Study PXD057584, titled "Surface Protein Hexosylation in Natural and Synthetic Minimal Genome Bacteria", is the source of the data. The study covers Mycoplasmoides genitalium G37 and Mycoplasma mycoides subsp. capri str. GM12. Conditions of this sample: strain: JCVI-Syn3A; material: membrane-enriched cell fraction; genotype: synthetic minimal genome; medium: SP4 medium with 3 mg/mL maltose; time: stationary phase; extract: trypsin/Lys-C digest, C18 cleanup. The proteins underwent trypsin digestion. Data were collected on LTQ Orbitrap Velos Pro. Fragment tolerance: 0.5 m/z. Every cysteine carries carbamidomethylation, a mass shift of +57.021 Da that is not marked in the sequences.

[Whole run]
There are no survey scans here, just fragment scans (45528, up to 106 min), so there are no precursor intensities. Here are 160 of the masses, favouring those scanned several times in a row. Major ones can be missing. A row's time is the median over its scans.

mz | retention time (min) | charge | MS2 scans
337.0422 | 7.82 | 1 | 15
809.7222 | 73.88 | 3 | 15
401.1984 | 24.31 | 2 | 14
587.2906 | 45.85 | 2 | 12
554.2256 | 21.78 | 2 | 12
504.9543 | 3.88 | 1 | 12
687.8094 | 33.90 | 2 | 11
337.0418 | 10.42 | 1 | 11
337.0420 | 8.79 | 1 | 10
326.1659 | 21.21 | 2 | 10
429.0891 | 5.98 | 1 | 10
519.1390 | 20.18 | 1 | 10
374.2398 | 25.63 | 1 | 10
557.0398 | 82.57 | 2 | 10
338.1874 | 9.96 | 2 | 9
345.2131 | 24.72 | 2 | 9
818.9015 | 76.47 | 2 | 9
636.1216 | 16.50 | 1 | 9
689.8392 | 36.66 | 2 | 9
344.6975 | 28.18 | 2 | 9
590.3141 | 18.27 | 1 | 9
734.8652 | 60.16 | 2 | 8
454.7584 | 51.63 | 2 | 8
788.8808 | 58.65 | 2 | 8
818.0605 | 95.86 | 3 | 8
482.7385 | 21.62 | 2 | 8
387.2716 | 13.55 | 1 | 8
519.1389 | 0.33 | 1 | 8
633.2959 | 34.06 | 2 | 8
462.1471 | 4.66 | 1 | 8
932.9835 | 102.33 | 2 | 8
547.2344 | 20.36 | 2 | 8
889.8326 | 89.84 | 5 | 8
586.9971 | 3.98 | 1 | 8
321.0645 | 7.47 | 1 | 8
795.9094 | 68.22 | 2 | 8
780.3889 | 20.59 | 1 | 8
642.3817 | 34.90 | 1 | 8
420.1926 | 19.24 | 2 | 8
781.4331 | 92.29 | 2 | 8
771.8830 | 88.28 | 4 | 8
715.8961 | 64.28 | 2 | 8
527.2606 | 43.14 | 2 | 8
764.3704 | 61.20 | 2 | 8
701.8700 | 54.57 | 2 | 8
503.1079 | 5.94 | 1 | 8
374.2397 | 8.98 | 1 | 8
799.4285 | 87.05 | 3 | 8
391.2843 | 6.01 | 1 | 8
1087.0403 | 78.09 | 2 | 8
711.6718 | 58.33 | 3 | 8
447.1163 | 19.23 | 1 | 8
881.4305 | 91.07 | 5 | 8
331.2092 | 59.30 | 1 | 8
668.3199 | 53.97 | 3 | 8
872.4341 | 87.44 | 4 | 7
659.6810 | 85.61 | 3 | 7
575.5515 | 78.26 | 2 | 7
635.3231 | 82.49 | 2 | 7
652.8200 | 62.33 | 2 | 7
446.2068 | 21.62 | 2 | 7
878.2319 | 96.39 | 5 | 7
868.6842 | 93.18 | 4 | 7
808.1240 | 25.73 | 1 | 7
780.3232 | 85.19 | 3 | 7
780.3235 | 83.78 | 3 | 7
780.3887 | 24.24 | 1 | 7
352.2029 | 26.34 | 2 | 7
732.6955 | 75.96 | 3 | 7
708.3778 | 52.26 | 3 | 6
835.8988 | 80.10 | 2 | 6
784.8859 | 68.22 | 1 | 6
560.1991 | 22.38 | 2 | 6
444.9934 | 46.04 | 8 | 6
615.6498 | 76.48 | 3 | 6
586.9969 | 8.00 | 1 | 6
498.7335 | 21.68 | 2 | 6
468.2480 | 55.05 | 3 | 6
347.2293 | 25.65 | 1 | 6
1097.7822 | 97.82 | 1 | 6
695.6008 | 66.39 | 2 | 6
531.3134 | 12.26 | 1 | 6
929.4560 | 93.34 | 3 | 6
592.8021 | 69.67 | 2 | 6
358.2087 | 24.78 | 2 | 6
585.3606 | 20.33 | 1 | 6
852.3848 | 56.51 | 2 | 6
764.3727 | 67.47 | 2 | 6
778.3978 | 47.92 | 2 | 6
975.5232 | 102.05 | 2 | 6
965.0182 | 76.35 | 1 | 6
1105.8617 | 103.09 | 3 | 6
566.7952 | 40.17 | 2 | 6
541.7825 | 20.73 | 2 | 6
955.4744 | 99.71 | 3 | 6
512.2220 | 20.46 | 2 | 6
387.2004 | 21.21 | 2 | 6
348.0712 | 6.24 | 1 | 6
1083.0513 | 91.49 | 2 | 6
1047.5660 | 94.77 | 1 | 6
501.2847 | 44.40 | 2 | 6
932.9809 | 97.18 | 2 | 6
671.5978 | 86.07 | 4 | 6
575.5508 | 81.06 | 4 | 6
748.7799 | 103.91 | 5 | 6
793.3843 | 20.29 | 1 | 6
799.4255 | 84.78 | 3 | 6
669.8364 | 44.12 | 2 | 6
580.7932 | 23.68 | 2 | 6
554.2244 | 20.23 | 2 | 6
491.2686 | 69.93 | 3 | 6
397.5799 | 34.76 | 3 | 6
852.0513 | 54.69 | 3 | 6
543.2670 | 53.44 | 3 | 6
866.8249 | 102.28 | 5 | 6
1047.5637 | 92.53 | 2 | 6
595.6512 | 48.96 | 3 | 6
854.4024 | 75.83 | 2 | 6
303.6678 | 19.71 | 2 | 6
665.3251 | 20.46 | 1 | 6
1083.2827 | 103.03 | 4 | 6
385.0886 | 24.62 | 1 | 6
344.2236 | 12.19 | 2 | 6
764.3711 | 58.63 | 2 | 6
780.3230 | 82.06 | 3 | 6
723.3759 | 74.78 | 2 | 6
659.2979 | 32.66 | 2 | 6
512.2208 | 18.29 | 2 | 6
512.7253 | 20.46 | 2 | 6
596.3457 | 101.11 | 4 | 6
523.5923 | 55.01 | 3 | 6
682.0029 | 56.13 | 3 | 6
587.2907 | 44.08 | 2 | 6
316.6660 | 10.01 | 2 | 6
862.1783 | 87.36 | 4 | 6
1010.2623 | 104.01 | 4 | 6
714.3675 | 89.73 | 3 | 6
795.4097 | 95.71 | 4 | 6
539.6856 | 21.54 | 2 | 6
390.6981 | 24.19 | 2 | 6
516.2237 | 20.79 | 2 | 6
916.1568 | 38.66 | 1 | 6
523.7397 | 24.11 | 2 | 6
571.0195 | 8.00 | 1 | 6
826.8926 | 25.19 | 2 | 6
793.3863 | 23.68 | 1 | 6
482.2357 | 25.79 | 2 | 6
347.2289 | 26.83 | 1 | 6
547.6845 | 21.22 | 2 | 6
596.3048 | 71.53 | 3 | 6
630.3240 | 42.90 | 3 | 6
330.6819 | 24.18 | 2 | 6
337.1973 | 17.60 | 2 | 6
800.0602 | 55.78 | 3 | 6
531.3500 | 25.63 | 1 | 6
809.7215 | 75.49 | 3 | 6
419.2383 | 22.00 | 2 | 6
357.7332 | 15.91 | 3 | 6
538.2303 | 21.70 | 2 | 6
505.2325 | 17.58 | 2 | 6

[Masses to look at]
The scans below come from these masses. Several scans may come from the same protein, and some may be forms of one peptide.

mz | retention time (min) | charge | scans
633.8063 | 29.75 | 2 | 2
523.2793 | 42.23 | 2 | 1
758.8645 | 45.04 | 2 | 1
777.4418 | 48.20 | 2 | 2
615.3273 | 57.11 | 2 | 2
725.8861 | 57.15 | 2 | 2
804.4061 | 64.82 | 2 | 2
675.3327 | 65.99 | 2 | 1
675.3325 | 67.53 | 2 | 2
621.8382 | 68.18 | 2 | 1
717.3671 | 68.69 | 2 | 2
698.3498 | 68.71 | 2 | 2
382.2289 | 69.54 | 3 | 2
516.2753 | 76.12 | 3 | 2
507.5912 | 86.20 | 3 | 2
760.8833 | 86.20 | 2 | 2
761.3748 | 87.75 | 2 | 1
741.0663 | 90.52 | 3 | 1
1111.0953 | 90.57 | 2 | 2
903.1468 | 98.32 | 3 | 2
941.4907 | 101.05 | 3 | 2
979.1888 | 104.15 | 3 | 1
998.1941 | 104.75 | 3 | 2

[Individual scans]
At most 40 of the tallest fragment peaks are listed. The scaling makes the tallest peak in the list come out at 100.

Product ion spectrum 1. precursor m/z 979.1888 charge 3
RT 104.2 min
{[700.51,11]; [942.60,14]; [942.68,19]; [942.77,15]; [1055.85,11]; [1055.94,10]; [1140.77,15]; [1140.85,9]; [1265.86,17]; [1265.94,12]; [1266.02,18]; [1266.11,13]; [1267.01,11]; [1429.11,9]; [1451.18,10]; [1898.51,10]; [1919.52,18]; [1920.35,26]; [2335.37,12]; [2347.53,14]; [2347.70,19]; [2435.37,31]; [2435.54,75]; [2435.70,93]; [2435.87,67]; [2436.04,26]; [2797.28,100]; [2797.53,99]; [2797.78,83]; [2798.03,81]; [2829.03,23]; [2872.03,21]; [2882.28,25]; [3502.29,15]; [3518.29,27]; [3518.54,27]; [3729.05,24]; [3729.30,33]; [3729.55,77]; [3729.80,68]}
Ion assignments:
700.51 → y6
942.68 → y8 +LE
1055.85 → y9 +I
1266.02 → y11 +PI
1451.18 → y13 +GQ
2335.37 → y22
1429.11 → b14
Suggested sequence: IDLGTTNSVVSVIEGGQPIILENPEGQR
Confidence in the match: very low, 35%
Source protein: Chaperone protein DnaK (dnaK, Q6MT06, Mycoplasma mycoides), if the peptide is right

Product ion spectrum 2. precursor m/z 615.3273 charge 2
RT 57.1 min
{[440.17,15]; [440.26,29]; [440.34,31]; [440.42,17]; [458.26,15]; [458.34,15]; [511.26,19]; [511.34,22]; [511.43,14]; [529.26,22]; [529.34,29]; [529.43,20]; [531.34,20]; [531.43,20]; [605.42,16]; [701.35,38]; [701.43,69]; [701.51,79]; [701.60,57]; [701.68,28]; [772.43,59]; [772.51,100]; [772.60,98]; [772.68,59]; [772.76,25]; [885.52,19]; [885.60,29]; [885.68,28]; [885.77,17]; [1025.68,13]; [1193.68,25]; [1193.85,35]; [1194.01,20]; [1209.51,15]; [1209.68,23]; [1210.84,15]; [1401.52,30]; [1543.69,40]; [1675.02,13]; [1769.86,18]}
Ion assignments:
531.43 → y4
701.51 → y6 +GL
772.51 → y7 +A
885.60 → y8 +I
458.26 → b5
529.34 → b6 +A
1025.68 → y10-H2O
440.34 → b5-H2O
511.34 → b6-H2O
Suggested sequence: DAGTIAGLQVER
Confidence in the match: high, 90%
Source protein: Chaperone protein DnaK (dnaK, Q6MT06, Mycoplasma mycoides)

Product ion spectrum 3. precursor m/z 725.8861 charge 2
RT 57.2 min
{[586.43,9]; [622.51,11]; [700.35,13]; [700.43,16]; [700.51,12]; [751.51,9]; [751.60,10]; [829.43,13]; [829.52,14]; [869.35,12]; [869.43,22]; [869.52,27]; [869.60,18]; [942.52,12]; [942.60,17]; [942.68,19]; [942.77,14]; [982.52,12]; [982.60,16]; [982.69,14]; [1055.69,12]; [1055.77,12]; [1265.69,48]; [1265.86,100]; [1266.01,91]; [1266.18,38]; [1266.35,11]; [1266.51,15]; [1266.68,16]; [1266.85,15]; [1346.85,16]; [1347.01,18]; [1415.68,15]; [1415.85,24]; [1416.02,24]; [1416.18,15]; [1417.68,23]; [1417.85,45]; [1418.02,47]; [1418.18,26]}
Ion assignments:
586.43 → y5
700.43 → y6 +N
829.52 → y7 +E
942.68 → y8 +L
1055.77 → y9 +I
1265.86 → y11 +PI
622.51 → b6
751.60 → b7 +E
Suggested sequence: GQPIILENPEGQR
Confidence in the match: high, 90%
Source protein: Chaperone protein DnaK (dnaK, Q6MT06, Mycoplasma mycoides)

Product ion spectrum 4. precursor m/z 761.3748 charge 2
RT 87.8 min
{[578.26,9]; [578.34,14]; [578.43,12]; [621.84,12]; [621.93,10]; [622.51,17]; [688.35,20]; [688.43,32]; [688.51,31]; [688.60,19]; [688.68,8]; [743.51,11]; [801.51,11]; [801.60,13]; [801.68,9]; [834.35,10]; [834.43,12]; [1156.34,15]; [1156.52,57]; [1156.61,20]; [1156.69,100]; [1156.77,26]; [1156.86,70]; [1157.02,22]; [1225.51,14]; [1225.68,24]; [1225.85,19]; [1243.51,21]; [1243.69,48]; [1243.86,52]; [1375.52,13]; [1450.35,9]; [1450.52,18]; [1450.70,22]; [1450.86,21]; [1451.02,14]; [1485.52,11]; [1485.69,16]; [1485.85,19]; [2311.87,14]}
Ion assignments:
688.43 → y6
801.60 → y7 +I
1156.69 → y10 +PEQ[+0.9840]
1243.86 → y11 +S
622.51 → y11(2+)
834.43 → b7
1225.68 → y11-H2O
Suggested sequence: DYSPEQ[+0.9840]ISAEILR
Confidence in the match: low, 45%
Source protein: Chaperone protein DnaK (dnaK, Q6MT06, Mycoplasma mycoides), if the peptide is right

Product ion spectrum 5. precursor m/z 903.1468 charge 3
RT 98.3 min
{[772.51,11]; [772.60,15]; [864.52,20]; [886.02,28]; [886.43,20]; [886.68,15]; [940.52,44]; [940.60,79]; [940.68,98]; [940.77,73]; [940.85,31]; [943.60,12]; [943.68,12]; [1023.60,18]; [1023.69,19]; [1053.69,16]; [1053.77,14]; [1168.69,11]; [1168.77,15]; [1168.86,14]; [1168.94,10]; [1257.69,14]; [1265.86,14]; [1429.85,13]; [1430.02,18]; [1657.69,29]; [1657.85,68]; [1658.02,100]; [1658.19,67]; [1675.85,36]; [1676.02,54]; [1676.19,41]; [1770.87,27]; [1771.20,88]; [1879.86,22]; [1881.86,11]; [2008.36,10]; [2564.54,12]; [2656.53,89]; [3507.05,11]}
Ion assignments:
1168.77 → y10
1265.86 → y11 +P
772.60 → b8
1257.69 → b13
2008.36 → b20
1053.69 → b11-H2O
940.52 → b19(2+) or b10-H2O
Suggested sequence: LGTTNSVVSVIEGGQPIILENPEGQR
Confidence in the match: low, 60%
Source protein: Chaperone protein DnaK (dnaK, Q6MT06, Mycoplasma mycoides), if the peptide is right

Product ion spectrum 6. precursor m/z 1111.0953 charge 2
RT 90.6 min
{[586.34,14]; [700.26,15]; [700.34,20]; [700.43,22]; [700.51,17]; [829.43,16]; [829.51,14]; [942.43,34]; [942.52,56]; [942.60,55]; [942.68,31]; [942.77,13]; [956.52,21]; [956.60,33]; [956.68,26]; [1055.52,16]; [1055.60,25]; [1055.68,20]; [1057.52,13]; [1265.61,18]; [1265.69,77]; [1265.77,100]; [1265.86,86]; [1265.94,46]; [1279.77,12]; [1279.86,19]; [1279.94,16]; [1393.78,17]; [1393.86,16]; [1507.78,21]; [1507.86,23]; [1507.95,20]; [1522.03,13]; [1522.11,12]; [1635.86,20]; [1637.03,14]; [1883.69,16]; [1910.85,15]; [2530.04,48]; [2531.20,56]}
Relative to scan 3, the neutral mass is about 770.42 Da heavier. Shared peaks include scan 3's y5, y6, y7, y8, y9 and y11. Shifted by that mass: scan 3's b7 to 1522.03 (b15 here).
Ion assignments:
586.34 → y5
700.43 → y6 +N
829.43 → y7 +E
942.52 → y8 +L
1055.60 → y9 +I
1265.77 → y11 +PI
1393.78 → y12 +Q
1507.86 → y14 +GG
956.60 → b10
1279.86 → b13 +PII
1522.03 → b15 +LE
1635.86 → b16 +N
Suggested sequence: SVVSVIEGGQPIILENPEGQR
Confidence in the match: high, 90%
Source protein: Chaperone protein DnaK (dnaK, Q6MT06, Mycoplasma mycoides)

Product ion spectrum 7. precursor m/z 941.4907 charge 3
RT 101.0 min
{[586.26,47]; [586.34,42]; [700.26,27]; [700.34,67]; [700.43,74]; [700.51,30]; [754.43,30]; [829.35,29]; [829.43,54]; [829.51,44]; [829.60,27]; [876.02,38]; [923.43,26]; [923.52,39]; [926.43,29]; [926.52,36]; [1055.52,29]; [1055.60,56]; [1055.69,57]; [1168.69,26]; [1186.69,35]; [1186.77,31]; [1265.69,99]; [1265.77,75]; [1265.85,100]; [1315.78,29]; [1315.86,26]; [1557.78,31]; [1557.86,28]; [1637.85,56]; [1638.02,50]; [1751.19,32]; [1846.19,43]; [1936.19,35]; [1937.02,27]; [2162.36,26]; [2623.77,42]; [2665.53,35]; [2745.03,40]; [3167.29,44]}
Against scan 6, this peptide measures about 601.27 Da heavier. Shared peaks include scan 6's y5, y6, y7, y9 and y11. Moved by the same mass: that scan's b10 to 1557.78 (b16 here).
Ion assignments:
586.26 → y5
700.43 → y6 +N
829.43 → y7 +E
1055.69 → y9 +IL
1265.85 → y11 +PI
754.43 → y14(2+) +GGQ
1936.19 → y18
1186.69 → b12
1315.78 → b13 +E
1557.78 → b16 +GGQ
1937.02 → y18 isotope
Suggested sequence: DLGTTNSVVSVIEGGQPIILENPEGQR
Confidence in the match: high, 90%
Source protein: Chaperone protein DnaK (dnaK, Q6MT06, Mycoplasma mycoides)

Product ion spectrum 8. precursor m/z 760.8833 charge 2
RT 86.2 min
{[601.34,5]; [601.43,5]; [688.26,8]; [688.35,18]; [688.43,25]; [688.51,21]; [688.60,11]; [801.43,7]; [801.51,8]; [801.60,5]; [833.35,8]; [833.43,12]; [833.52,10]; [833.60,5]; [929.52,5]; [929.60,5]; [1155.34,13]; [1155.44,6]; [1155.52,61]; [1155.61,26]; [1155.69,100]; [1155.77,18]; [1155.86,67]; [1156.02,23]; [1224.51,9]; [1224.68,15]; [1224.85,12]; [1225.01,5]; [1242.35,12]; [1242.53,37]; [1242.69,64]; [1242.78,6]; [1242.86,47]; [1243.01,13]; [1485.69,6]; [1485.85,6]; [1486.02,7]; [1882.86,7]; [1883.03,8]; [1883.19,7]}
Ion assignments:
601.34 → y5
688.43 → y6 +S
801.51 → y7 +I
929.60 → y8 +Q
1155.69 → y10 +PE
1242.69 → y11 +S
833.43 → b7
1224.68 → y11-H2O
Suggested sequence: DYSPEQISAEILR
Confidence in the match: very high, 99%
Source protein: Chaperone protein DnaK (dnaK, Q6MT06, Mycoplasma mycoides)

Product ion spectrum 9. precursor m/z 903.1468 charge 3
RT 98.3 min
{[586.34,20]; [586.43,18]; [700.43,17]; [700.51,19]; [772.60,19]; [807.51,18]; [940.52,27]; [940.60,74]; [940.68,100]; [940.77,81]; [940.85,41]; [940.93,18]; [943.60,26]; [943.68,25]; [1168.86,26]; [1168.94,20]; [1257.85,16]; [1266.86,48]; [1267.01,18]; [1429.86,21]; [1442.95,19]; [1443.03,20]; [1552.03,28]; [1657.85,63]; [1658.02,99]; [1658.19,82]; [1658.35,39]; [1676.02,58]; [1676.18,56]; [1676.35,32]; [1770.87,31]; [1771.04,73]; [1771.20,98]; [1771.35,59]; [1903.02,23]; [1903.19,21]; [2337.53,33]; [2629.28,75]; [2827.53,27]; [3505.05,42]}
Relative to scan 7, this peptide measures about 115.03 Da lighter. Recurring here: that scan's y5 and y6. Shifted by that mass: that scan's b16 to 1443.03 (b15 here).
Ion assignments:
586.34 → y5
700.51 → y6 +N
1168.94 → y10
772.60 → b8
1257.85 → b13
1443.03 → b15 +GQ
1266.86 → b25(2+)
940.52 → b10-H2O or b19(2+)
Suggested sequence: LGTTNSVVSVIEGGQPIILENPEGQR
Confidence in the match: low, 60%
Source protein: Chaperone protein DnaK (dnaK, Q6MT06, Mycoplasma mycoides), if the peptide is right

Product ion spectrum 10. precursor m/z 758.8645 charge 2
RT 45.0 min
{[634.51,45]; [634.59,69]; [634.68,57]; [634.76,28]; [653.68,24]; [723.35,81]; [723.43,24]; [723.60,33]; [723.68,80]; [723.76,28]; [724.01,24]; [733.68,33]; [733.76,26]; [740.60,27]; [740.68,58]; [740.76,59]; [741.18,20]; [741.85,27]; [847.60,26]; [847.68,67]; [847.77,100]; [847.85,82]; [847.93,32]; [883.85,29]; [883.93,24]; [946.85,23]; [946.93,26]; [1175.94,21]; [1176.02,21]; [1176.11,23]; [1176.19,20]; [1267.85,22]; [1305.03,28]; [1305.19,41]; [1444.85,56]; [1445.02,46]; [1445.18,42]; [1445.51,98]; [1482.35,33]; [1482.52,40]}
Ion assignments:
634.59 → y5
733.68 → y6 +V
847.77 → y7 +N
946.93 → y8 +V
1175.94 → y10 +ND
1305.03 → y11 +E
883.85 → b8
Suggested sequence: VLENDVNVNEDTR
Confidence in the match: moderate, 65%
Source protein: Aspartate--tRNA ligase (aspS, Q6MTR3, Mycoplasma mycoides), if the peptide is right

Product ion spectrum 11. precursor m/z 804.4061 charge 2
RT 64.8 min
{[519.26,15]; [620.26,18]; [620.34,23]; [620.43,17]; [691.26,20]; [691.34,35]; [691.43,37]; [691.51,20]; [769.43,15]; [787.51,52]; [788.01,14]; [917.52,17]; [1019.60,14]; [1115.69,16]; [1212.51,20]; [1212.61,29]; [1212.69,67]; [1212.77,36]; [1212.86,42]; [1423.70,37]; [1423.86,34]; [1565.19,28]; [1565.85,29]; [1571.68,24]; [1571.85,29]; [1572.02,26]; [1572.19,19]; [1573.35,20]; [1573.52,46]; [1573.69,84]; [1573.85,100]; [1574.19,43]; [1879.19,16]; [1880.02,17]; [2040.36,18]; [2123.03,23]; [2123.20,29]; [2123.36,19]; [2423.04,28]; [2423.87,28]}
Ion assignments:
519.26 → y5
620.34 → y6 +T
691.43 → y7 +A
1423.70 → y15
917.52 → b10
Suggested sequence: AIGGGSFDVIATSGNNK
Confidence in the match: moderate, 70%
Source protein: Chaperone protein DnaK (dnaK, Q6MT06, Mycoplasma mycoides), if the peptide is right

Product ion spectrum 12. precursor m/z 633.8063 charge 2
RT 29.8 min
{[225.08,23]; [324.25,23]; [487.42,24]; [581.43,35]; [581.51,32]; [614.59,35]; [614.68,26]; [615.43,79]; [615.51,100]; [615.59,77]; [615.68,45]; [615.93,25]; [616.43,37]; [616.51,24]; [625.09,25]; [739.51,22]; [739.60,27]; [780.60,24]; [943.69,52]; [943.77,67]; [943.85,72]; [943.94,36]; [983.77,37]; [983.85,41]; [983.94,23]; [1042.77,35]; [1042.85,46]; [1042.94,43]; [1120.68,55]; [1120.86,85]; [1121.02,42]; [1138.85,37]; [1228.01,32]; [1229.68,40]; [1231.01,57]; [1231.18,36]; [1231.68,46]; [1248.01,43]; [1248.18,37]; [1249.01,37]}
Ion assignments: none
Suggested sequence: no confident match

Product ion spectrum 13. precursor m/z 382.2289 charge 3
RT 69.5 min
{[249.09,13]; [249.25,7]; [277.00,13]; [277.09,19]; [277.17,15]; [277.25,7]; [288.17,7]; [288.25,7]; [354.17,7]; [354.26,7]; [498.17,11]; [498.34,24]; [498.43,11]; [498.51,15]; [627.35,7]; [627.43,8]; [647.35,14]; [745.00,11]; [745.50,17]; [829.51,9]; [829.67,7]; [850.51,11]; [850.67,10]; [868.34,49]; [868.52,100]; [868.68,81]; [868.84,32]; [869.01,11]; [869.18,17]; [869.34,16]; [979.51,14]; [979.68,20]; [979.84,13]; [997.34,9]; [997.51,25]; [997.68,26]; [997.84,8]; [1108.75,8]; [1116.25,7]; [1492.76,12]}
Ion assignments:
288.25 → y2 +LR
498.34 → y4 +PL
627.43 → y5 +E
868.52 → y7 +IK
997.68 → y8 +E
277.09 → b2 +FE
647.35 → b5 +IKE
850.51 → y7-H2O
979.68 → y8-H2O
249.09 → a2
Suggested sequence: FEIKEPLLR
Confidence in the match: very high, 98%
Source protein: Aspartate--tRNA ligase (aspS, Q6MTR3, Mycoplasma mycoides)

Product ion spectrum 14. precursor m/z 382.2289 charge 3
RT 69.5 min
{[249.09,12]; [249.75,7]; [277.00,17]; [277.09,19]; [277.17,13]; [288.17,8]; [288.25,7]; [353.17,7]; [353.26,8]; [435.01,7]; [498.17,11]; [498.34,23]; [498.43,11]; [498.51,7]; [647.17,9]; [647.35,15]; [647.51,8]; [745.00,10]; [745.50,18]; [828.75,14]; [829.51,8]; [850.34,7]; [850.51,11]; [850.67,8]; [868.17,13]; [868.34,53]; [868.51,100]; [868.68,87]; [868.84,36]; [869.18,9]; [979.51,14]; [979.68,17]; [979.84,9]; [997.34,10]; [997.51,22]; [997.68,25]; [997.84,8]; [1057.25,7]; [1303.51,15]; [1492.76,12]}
Same precursor as scan 13 and at about the same time. Recurring here: that scan's b2, b5, y2, y4, y7 and y8.
Ion assignments:
288.17 → y2 +LR
498.34 → y4 +PL
249.75 → y4(2+)
868.51 → y7 +IKE
435.01 → y7(2+)
997.68 → y8 +E
277.09 → b2 +FE
647.35 → b5 +IKE
850.51 → y7-H2O
979.51 → y8-H2O
249.09 → a2
Suggested sequence: FEIKEPLLR
Confidence in the match: high, 95%
Source protein: Aspartate--tRNA ligase (aspS, Q6MTR3, Mycoplasma mycoides)

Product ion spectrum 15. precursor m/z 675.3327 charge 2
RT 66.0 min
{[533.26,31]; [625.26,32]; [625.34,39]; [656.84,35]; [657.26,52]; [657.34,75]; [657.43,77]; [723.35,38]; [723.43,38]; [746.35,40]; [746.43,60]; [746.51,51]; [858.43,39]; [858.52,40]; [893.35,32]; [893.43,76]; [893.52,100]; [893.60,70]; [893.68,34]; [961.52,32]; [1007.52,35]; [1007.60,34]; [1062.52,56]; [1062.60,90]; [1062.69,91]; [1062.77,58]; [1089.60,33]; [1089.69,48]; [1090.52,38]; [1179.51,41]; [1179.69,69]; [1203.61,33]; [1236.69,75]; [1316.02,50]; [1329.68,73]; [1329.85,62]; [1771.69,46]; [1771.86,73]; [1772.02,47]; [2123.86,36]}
Ion assignments:
746.43 → y6
893.52 → y7 +F
1007.52 → y8 +N
1179.69 → y10 +GD
1236.69 → y11 +G
1203.61 → b11
Suggested sequence: LGGDNFDEEIIK
Confidence in the match: high, 90%
Source protein: Chaperone protein DnaK (dnaK, Q6MT06, Mycoplasma mycoides)

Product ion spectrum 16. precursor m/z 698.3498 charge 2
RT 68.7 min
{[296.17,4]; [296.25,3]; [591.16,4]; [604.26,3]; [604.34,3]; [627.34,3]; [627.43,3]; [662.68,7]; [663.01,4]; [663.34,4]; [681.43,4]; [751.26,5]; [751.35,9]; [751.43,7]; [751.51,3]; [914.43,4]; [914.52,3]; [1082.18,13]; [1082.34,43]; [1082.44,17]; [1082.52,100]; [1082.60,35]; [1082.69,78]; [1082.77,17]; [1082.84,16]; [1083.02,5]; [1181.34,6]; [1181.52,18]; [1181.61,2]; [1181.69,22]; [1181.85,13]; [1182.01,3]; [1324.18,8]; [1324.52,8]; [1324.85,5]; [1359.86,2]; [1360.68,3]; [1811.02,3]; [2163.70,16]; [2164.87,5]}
Ion assignments:
604.34 → y5
751.35 → y6 +F
914.43 → y7 +Y
1082.52 → y9 +PA
1181.69 → y10 +V
591.16 → y10(2+)
296.17 → b3-H2O
627.43 → b6-H2O
Suggested sequence: ITVPAYFNDAER
Confidence in the match: high, 90%
Source protein: Chaperone protein DnaK (dnaK, Q6MT06, Mycoplasma mycoides) (or a close relative)

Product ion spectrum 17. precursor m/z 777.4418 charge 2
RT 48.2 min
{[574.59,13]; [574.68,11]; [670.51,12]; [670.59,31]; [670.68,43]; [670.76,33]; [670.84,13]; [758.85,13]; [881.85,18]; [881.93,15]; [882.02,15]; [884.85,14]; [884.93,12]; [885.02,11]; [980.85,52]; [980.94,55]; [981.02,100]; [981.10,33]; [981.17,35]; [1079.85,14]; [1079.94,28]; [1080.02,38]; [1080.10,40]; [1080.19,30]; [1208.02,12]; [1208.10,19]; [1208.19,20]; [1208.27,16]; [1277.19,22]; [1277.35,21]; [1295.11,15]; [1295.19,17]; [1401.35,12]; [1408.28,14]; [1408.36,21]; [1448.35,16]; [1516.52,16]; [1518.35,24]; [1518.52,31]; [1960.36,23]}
Ion assignments:
574.59 → y5
884.85 → y8 +PNV
670.68 → b6
881.85 → b8 +PN
981.02 → b9 +V
1080.02 → b10 +V
1208.10 → b11 +Q
1295.11 → b12 +S
Suggested sequence: RQAVTNPNVVQSIK
Confidence in the match: high, 90%
Source protein: Chaperone protein DnaK (dnaK, Q6MT06, Mycoplasma mycoides)

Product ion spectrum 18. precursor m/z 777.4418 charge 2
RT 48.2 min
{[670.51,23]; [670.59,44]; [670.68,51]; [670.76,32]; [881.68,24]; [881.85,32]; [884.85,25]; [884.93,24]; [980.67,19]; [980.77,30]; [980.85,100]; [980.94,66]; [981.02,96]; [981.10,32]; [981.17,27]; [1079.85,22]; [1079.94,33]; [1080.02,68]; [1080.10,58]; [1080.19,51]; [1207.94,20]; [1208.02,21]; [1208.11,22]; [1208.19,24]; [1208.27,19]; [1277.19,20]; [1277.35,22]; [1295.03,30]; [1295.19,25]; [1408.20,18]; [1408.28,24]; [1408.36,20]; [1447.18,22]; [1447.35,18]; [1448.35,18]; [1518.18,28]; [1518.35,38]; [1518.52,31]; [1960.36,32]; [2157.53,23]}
Same precursor as scan 17 and at about the same time. Recurring here: that scan's b6, b8, b9, b10, b11, b12 and y8.
Ion assignments:
884.85 → y8
670.68 → b6
881.85 → b8 +PN
980.85 → b9 +V
1080.02 → b10 +V
1208.11 → b11 +Q
1295.03 → b12 +S
1408.20 → b13 +I
Suggested sequence: RQAVTNPNVVQSIK
Confidence in the match: high, 90%
Source protein: Chaperone protein DnaK (dnaK, Q6MT06, Mycoplasma mycoides)

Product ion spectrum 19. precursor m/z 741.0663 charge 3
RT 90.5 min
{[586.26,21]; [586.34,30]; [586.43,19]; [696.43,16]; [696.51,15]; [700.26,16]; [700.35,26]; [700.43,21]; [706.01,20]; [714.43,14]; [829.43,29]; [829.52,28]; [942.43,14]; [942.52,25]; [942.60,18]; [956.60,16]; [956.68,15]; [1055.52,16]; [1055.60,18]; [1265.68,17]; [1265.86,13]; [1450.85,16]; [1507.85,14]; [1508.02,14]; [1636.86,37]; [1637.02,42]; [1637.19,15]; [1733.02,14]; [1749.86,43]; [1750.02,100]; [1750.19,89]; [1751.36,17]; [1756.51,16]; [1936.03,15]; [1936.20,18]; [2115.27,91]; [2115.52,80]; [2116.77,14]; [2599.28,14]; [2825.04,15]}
The same neutral mass as scan 6, in a different charge state and at about the same time. The peaks in common include that scan's b10, y5, y6, y7, y8, y9, y11 and y14.
Ion assignments:
586.34 → y5
700.35 → y6 +N
829.43 → y7 +E
942.52 → y8 +L
1055.60 → y9 +I
1265.68 → y11 +PI
1450.85 → y13 +GQ
1508.02 → y14 +G
1637.02 → y15 +E
1750.02 → y16 +I
1936.20 → y18 +SV
714.43 → b7
956.60 → b10 +GGQ
1733.02 → b17
696.43 → b7-H2O
Suggested sequence: SVVSVIEGGQPIILENPEGQR
Confidence in the match: very high, 99%
Source protein: Chaperone protein DnaK (dnaK, Q6MT06, Mycoplasma mycoides)

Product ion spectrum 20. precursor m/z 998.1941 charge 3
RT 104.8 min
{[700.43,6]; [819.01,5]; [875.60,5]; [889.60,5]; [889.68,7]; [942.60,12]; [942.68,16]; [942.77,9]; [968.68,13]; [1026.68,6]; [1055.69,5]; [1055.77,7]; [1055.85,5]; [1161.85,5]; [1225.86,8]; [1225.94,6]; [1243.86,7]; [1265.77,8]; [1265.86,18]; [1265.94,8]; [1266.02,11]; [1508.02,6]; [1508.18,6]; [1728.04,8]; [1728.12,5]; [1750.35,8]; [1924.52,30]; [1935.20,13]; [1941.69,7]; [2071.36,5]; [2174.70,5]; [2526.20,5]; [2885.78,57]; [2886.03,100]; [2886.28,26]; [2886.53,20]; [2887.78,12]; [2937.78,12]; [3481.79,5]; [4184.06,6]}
Relative to scan 7, the neutral mass is about 170.11 Da heavier. The peaks in common include that scan's y6, y9 and y11. Shifted by that mass: that scan's b16 to 1728.04 (b18 here).
Ion assignments:
700.43 → y6
942.68 → y8 +LE
1055.77 → y9 +I
1265.86 → y11 +PI
1508.02 → y14 +GGQ
819.01 → y15(2+) +E
1750.35 → y16 +I
875.60 → y16(2+)
968.68 → y18(2+) +SV
1243.86 → b13
1728.04 → b18
1225.86 → b13-H2O
Suggested sequence: GIDLGTTNSVVSVIEGGQPIILENPEGQR
Confidence in the match: high, 90%
Source protein: Chaperone protein DnaK (dnaK, Q6MT06, Mycoplasma mycoides)

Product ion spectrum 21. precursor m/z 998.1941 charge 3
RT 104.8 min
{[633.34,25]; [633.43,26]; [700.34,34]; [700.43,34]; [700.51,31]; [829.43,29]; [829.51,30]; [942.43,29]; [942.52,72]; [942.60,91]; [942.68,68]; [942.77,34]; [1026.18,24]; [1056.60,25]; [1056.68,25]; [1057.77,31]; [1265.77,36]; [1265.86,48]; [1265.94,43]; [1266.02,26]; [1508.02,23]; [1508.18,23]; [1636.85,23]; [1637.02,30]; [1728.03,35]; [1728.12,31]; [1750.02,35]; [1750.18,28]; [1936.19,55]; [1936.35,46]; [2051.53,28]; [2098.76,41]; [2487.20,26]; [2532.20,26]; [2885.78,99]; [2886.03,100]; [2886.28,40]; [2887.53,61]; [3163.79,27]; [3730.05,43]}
The same precursor as scan 20 and at about the same time. Shared peaks include that scan's b18, y6, y8, y11, y14 and y16.
Ion assignments:
700.43 → y6
829.51 → y7 +E
942.60 → y8 +L
1265.86 → y11 +PII
633.43 → y11(2+)
1508.18 → y14 +GGQ
1637.02 → y15 +E
1750.02 → y16 +I
1936.19 → y18 +SV
1057.77 → b11
1728.03 → b18
2051.53 → b21 +PII
1026.18 → b21(2+)
Suggested sequence: GIDLGTTNSVVSVIEGGQPIILENPEGQR
Confidence in the match: high, 90%
Source protein: Chaperone protein DnaK (dnaK, Q6MT06, Mycoplasma mycoides)

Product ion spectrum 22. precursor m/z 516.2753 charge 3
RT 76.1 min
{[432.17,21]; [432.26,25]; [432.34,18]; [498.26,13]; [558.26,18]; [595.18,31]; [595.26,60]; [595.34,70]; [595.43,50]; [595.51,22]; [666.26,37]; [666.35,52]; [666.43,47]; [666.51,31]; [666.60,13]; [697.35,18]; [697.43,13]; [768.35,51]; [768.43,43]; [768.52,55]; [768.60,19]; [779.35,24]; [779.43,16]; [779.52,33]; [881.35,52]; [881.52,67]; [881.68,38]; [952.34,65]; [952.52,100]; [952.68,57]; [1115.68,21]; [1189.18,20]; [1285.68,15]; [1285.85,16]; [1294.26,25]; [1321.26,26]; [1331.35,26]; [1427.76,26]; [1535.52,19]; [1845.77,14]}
Ion assignments:
432.26 → y4
595.34 → y5 +Y
666.35 → y6 +A
779.52 → y7 +L
697.35 → b7
768.52 → b8 +A
881.52 → b9 +L
952.52 → b10 +A
1115.68 → b11 +Y
558.26 → b11(2+)
1285.85 → b13 +GL
Suggested sequence: INEPTAAALAYGLDK
Confidence in the match: high, 85%
Other possibilities: INEPTAAALAYGIDK (very low, 10%)
Source protein: Chaperone protein DnaK (dnaK, Q6MT06, Mycoplasma mycoides)

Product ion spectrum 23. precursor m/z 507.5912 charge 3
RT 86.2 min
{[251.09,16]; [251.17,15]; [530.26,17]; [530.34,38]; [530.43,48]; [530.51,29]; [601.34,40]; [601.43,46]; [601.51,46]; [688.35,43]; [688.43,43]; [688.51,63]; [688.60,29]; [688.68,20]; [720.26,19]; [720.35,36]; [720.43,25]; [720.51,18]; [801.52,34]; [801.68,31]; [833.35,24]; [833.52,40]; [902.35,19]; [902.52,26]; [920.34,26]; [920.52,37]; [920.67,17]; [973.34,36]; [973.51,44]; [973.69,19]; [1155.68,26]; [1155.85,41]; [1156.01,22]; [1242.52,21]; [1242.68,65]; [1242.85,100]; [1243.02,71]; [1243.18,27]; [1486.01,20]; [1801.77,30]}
Same neutral mass as scan 8, at another charge and at about the same time. Recurring here: that scan's b7, y5, y6, y7, y10 and y11.
Ion assignments:
530.43 → y4
601.51 → y5 +A
688.51 → y6 +S
801.52 → y7 +I
1155.85 → y10 +PEQ
1242.85 → y11 +S
720.35 → b6
833.52 → b7 +I
920.52 → b8 +S
902.52 → b8-H2O
251.09 → a2
Suggested sequence: DYSPEQISAEILR
Confidence in the match: very high, 99%
Source protein: Chaperone protein DnaK (dnaK, Q6MT06, Mycoplasma mycoides)

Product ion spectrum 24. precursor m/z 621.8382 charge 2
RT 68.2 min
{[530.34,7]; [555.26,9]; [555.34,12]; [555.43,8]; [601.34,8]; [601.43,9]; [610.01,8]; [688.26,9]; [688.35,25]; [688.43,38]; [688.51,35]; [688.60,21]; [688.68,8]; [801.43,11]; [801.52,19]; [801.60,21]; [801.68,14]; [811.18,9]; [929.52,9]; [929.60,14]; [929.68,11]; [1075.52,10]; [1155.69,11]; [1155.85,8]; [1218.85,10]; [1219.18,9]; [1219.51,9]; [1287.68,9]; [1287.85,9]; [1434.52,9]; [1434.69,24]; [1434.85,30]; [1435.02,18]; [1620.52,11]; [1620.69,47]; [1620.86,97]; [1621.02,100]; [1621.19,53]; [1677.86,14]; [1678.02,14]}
Compared with scan 23, the neutral mass is about 278.09 Da lighter. Shared peaks include scan 23's y4, y5, y6, y7 and y10. Shifted by that mass: scan 23's b7 to 555.34 (b5 here).
Ion assignments:
530.34 → y4
601.43 → y5 +A
688.43 → y6 +S
801.60 → y7 +I
929.60 → y8 +Q
1155.69 → y10 +PE
555.34 → b5
Suggested sequence: SPEQISAEILR
Confidence in the match: high, 90%
Source protein: Chaperone protein DnaK (dnaK, Q6MT06, Mycoplasma mycoides)

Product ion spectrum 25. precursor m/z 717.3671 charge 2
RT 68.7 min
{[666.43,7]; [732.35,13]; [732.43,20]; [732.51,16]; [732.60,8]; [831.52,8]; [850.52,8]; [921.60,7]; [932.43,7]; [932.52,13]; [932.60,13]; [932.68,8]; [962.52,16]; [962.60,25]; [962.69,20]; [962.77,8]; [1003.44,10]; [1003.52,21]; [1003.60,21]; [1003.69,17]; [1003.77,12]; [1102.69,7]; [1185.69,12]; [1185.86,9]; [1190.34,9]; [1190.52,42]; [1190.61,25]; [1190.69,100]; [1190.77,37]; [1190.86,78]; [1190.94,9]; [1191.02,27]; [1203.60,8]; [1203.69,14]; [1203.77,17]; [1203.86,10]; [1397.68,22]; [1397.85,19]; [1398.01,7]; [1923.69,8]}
Ion assignments:
666.43 → y6
850.52 → y8 +AL
921.60 → y9 +A
1190.69 → y12 +PTA
Suggested sequence: NEPTAAALAYGLDK
Confidence in the match: low, 50%
Other possibilities: NEPTAAALAYGIDK (very low, 5%)
Source protein: Chaperone protein DnaK (dnaK, Q6MT06, Mycoplasma mycoides), if the peptide is right

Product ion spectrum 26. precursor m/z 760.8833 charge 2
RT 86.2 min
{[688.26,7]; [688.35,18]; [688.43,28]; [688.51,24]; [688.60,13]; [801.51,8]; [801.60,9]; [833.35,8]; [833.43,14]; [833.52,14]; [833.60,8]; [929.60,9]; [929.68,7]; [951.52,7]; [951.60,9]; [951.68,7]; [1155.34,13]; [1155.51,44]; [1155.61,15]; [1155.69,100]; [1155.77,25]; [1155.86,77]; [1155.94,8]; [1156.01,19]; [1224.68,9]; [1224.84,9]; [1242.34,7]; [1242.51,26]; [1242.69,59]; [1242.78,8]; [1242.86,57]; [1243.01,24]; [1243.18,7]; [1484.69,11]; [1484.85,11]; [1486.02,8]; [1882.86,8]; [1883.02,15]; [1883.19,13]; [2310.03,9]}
Same precursor as scan 8 and at about the same time. Shared peaks include that scan's b7, y6, y7, y8, y10 and y11.
Ion assignments:
688.43 → y6
801.60 → y7 +I
929.60 → y8 +Q
1155.69 → y10 +PE
1242.69 → y11 +S
833.52 → b7
1224.68 → y11-H2O
Suggested sequence: DYSPEQISAEILR
Confidence in the match: high, 90%
Source protein: Chaperone protein DnaK (dnaK, Q6MT06, Mycoplasma mycoides)

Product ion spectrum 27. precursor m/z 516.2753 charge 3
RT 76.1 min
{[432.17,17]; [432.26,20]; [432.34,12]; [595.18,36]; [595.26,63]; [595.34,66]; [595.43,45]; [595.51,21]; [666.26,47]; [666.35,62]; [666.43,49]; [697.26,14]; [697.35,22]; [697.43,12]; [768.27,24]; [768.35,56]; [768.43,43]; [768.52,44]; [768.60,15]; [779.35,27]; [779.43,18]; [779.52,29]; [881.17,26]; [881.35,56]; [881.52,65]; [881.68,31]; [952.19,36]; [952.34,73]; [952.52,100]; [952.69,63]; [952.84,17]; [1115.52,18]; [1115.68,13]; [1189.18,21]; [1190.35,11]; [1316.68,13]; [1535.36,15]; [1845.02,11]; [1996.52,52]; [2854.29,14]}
Same precursor as scan 22 and at about the same time. Recurring here: scan 22's b8, b9, b10, b11, y4, y5, y6 and y7.
Ion assignments:
432.26 → y4
595.34 → y5 +Y
666.35 → y6 +A
779.52 → y7 +L
697.35 → b7
768.35 → b8 +A
881.52 → b9 +L
952.52 → b10 +A
1115.52 → b11 +Y
Suggested sequence: INEPTAAALAYGLDK
Confidence in the match: moderate, 80%
Other possibilities: INEPTAAALAYGIDK (very low, 10%)
Source protein: Chaperone protein DnaK (dnaK, Q6MT06, Mycoplasma mycoides)

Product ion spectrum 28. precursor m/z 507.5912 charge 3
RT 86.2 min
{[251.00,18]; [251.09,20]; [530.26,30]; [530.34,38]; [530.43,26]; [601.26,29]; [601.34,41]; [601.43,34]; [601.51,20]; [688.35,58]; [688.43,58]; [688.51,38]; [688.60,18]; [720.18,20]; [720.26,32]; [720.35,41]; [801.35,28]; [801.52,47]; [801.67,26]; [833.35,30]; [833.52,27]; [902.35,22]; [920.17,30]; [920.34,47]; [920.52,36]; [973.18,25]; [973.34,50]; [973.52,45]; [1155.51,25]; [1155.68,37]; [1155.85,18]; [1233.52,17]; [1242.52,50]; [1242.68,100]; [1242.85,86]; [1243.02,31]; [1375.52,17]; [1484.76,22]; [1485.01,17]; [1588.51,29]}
Same precursor as scan 23 and at about the same time. Recurring here: that scan's b7, b8, y4, y5, y6, y7, y10 and y11.
Ion assignments:
530.34 → y4
601.34 → y5 +A
688.35 → y6 +S
801.52 → y7 +I
1155.68 → y10 +PEQ
1242.68 → y11 +S
720.35 → b6
833.35 → b7 +I
920.34 → b8 +S
1233.52 → b11 +AEI
902.35 → b8-H2O
251.09 → a2
Suggested sequence: DYSPEQISAEILR
Confidence in the match: very high, 99%
Source protein: Chaperone protein DnaK (dnaK, Q6MT06, Mycoplasma mycoides)

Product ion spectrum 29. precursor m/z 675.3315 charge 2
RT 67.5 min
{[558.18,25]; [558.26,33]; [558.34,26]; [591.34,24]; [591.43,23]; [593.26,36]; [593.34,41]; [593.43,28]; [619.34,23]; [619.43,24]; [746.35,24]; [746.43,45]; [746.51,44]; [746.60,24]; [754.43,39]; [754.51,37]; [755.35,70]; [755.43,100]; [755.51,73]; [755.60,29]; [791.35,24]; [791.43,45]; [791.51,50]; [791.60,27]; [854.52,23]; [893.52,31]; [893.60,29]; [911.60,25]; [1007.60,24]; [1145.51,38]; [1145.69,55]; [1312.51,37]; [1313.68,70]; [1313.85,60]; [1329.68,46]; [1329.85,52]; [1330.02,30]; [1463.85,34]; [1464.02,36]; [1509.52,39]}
Same precursor as scan 15, but 2 min later. Recurring here: scan 15's y6, y7 and y8.
Ion assignments:
746.43 → y6
893.52 → y7 +F
1007.60 → y8 +N
Suggested sequence: LGGDNFDEEIIK
Confidence in the match: high, 90%
Source protein: Chaperone protein DnaK (dnaK, Q6MT06, Mycoplasma mycoides)

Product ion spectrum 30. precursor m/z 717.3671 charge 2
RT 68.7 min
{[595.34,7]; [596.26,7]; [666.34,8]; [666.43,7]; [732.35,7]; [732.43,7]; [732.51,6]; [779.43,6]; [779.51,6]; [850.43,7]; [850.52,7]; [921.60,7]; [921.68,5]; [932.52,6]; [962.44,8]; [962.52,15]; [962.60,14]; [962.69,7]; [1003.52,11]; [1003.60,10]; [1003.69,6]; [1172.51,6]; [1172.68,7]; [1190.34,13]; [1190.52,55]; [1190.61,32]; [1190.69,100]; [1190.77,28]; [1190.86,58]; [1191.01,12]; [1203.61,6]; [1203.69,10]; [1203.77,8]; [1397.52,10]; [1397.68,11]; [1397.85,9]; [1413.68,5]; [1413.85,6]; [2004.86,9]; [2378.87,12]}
Compared with scan 22, the neutral mass is about 113.08 Da lighter. Recurring here: scan 22's y5, y6 and y7.
Ion assignments:
595.34 → y5
666.34 → y6 +A
779.43 → y7 +L
850.52 → y8 +A
921.60 → y9 +A
1190.69 → y12 +PTA
Suggested sequence: NEPTAAALAYGLDK
Confidence in the match: moderate, 80%
Other possibilities: NEPTAAALAYGIDK (very low, 10%)
Source protein: Chaperone protein DnaK (dnaK, Q6MT06, Mycoplasma mycoides)

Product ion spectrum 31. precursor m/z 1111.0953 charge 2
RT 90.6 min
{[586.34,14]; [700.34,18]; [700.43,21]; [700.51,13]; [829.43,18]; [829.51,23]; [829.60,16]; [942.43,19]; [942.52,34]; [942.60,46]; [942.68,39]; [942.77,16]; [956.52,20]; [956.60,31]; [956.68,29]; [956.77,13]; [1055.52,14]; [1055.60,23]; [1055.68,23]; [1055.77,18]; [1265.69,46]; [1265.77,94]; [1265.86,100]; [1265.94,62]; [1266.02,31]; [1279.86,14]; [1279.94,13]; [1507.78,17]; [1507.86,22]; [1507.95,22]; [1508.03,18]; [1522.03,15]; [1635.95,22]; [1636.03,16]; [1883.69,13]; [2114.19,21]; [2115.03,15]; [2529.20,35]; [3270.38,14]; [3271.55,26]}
Same precursor as scan 6 and at about the same time. Recurring here: scan 6's b16, y5, y6, y7, y8, y9, y11 and y14.
Ion assignments:
586.34 → y5
700.43 → y6 +N
829.51 → y7 +E
942.60 → y8 +L
1055.60 → y9 +I
1265.86 → y11 +PI
1507.95 → y14 +GGQ
956.60 → b10
1279.86 → b13 +PII
1522.03 → b15 +LE
1635.95 → b16 +N
Suggested sequence: SVVSVIEGGQPIILENPEGQR
Confidence in the match: high, 90%
Source protein: Chaperone protein DnaK (dnaK, Q6MT06, Mycoplasma mycoides)

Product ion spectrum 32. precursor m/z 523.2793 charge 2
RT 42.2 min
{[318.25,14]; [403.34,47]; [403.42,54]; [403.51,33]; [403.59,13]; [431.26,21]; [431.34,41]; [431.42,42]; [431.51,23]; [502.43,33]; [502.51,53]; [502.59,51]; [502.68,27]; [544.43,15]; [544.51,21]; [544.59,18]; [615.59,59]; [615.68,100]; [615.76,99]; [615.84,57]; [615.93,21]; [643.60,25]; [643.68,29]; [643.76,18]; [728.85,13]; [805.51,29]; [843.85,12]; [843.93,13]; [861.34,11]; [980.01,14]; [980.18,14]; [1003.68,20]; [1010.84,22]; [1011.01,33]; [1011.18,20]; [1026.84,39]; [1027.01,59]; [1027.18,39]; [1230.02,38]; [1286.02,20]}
Ion assignments:
403.42 → y5
502.51 → y6 +V
615.68 → y7 +I
728.85 → y8 +I
843.93 → y9 +D
318.25 → b3 +N[+0.9840]SD
431.42 → b4 +I
544.51 → b5 +I
643.68 → b6 +V
Suggested sequence: N[+0.9840]SDIIVGGAAK
Confidence in the match: moderate, 65%
Source protein: Chaperone protein DnaK (dnaK, Q6MT06, Mycoplasma mycoides), if the peptide is right

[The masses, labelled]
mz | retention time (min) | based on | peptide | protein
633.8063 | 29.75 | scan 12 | not assigned | -
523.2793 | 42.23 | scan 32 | N[+0.9840]SDIIVGGAAK (uncertain) | dnaK, if the peptide is right
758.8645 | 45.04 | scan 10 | VLENDVNVNEDTR (uncertain) | aspS, if the peptide is right
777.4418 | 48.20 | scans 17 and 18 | RQAVTNPNVVQSIK | dnaK
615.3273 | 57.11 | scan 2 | DAGTIAGLQVER | dnaK
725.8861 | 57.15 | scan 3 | GQPIILENPEGQR | dnaK
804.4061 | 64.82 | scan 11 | AIGGGSFDVIATSGNNK (uncertain) | dnaK, if the peptide is right
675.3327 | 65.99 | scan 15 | LGGDNFDEEIIK | dnaK
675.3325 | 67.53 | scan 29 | LGGDNFDEEIIK | dnaK
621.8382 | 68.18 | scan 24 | SPEQISAEILR | dnaK
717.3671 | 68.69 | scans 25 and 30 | NEPTAAALAYGLDK (I or L uncertain) | dnaK
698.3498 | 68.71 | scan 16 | ITVPAYFNDAER | dnaK (or a close relative)
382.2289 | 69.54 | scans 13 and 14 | FEIKEPLLR | aspS
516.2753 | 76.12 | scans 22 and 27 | INEPTAAALAYGLDK | dnaK
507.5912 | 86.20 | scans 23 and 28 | DYSPEQISAEILR | dnaK
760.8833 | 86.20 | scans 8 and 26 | DYSPEQISAEILR | dnaK
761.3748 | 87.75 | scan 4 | DYSPEQ[+0.9840]ISAEILR (only a guess) | dnaK, if the peptide is right
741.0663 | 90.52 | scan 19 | SVVSVIEGGQPIILENPEGQR | dnaK
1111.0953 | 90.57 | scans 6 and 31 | SVVSVIEGGQPIILENPEGQR | dnaK
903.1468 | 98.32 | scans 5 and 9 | LGTTNSVVSVIEGGQPIILENPEGQR (uncertain) | dnaK, if the peptide is right
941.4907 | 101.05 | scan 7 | DLGTTNSVVSVIEGGQPIILENPEGQR | dnaK
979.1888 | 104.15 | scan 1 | IDLGTTNSVVSVIEGGQPIILENPEGQR (only a guess) | dnaK, if the peptide is right
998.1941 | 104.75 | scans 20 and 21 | GIDLGTTNSVVSVIEGGQPIILENPEGQR | dnaK

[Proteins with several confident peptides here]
- Scans 2, 3, 6, 7, 8, 15, 16, 17, 18, 19, 20, 21, 22, 23, 24, 26, 27, 28, 29, 30 and 31: 12 peptides of Chaperone protein DnaK (dnaK, Q6MT06, Mycoplasma mycoides). These scans cover residues 8-36, 57-70, 85-97, 116-127, 132-143, 145-159 and 199-210 of its 591 residues. 1 of the peptides could also come from a close relative. Scans 1, 4, 5, 9, 11, 25 and 32 may belong here too.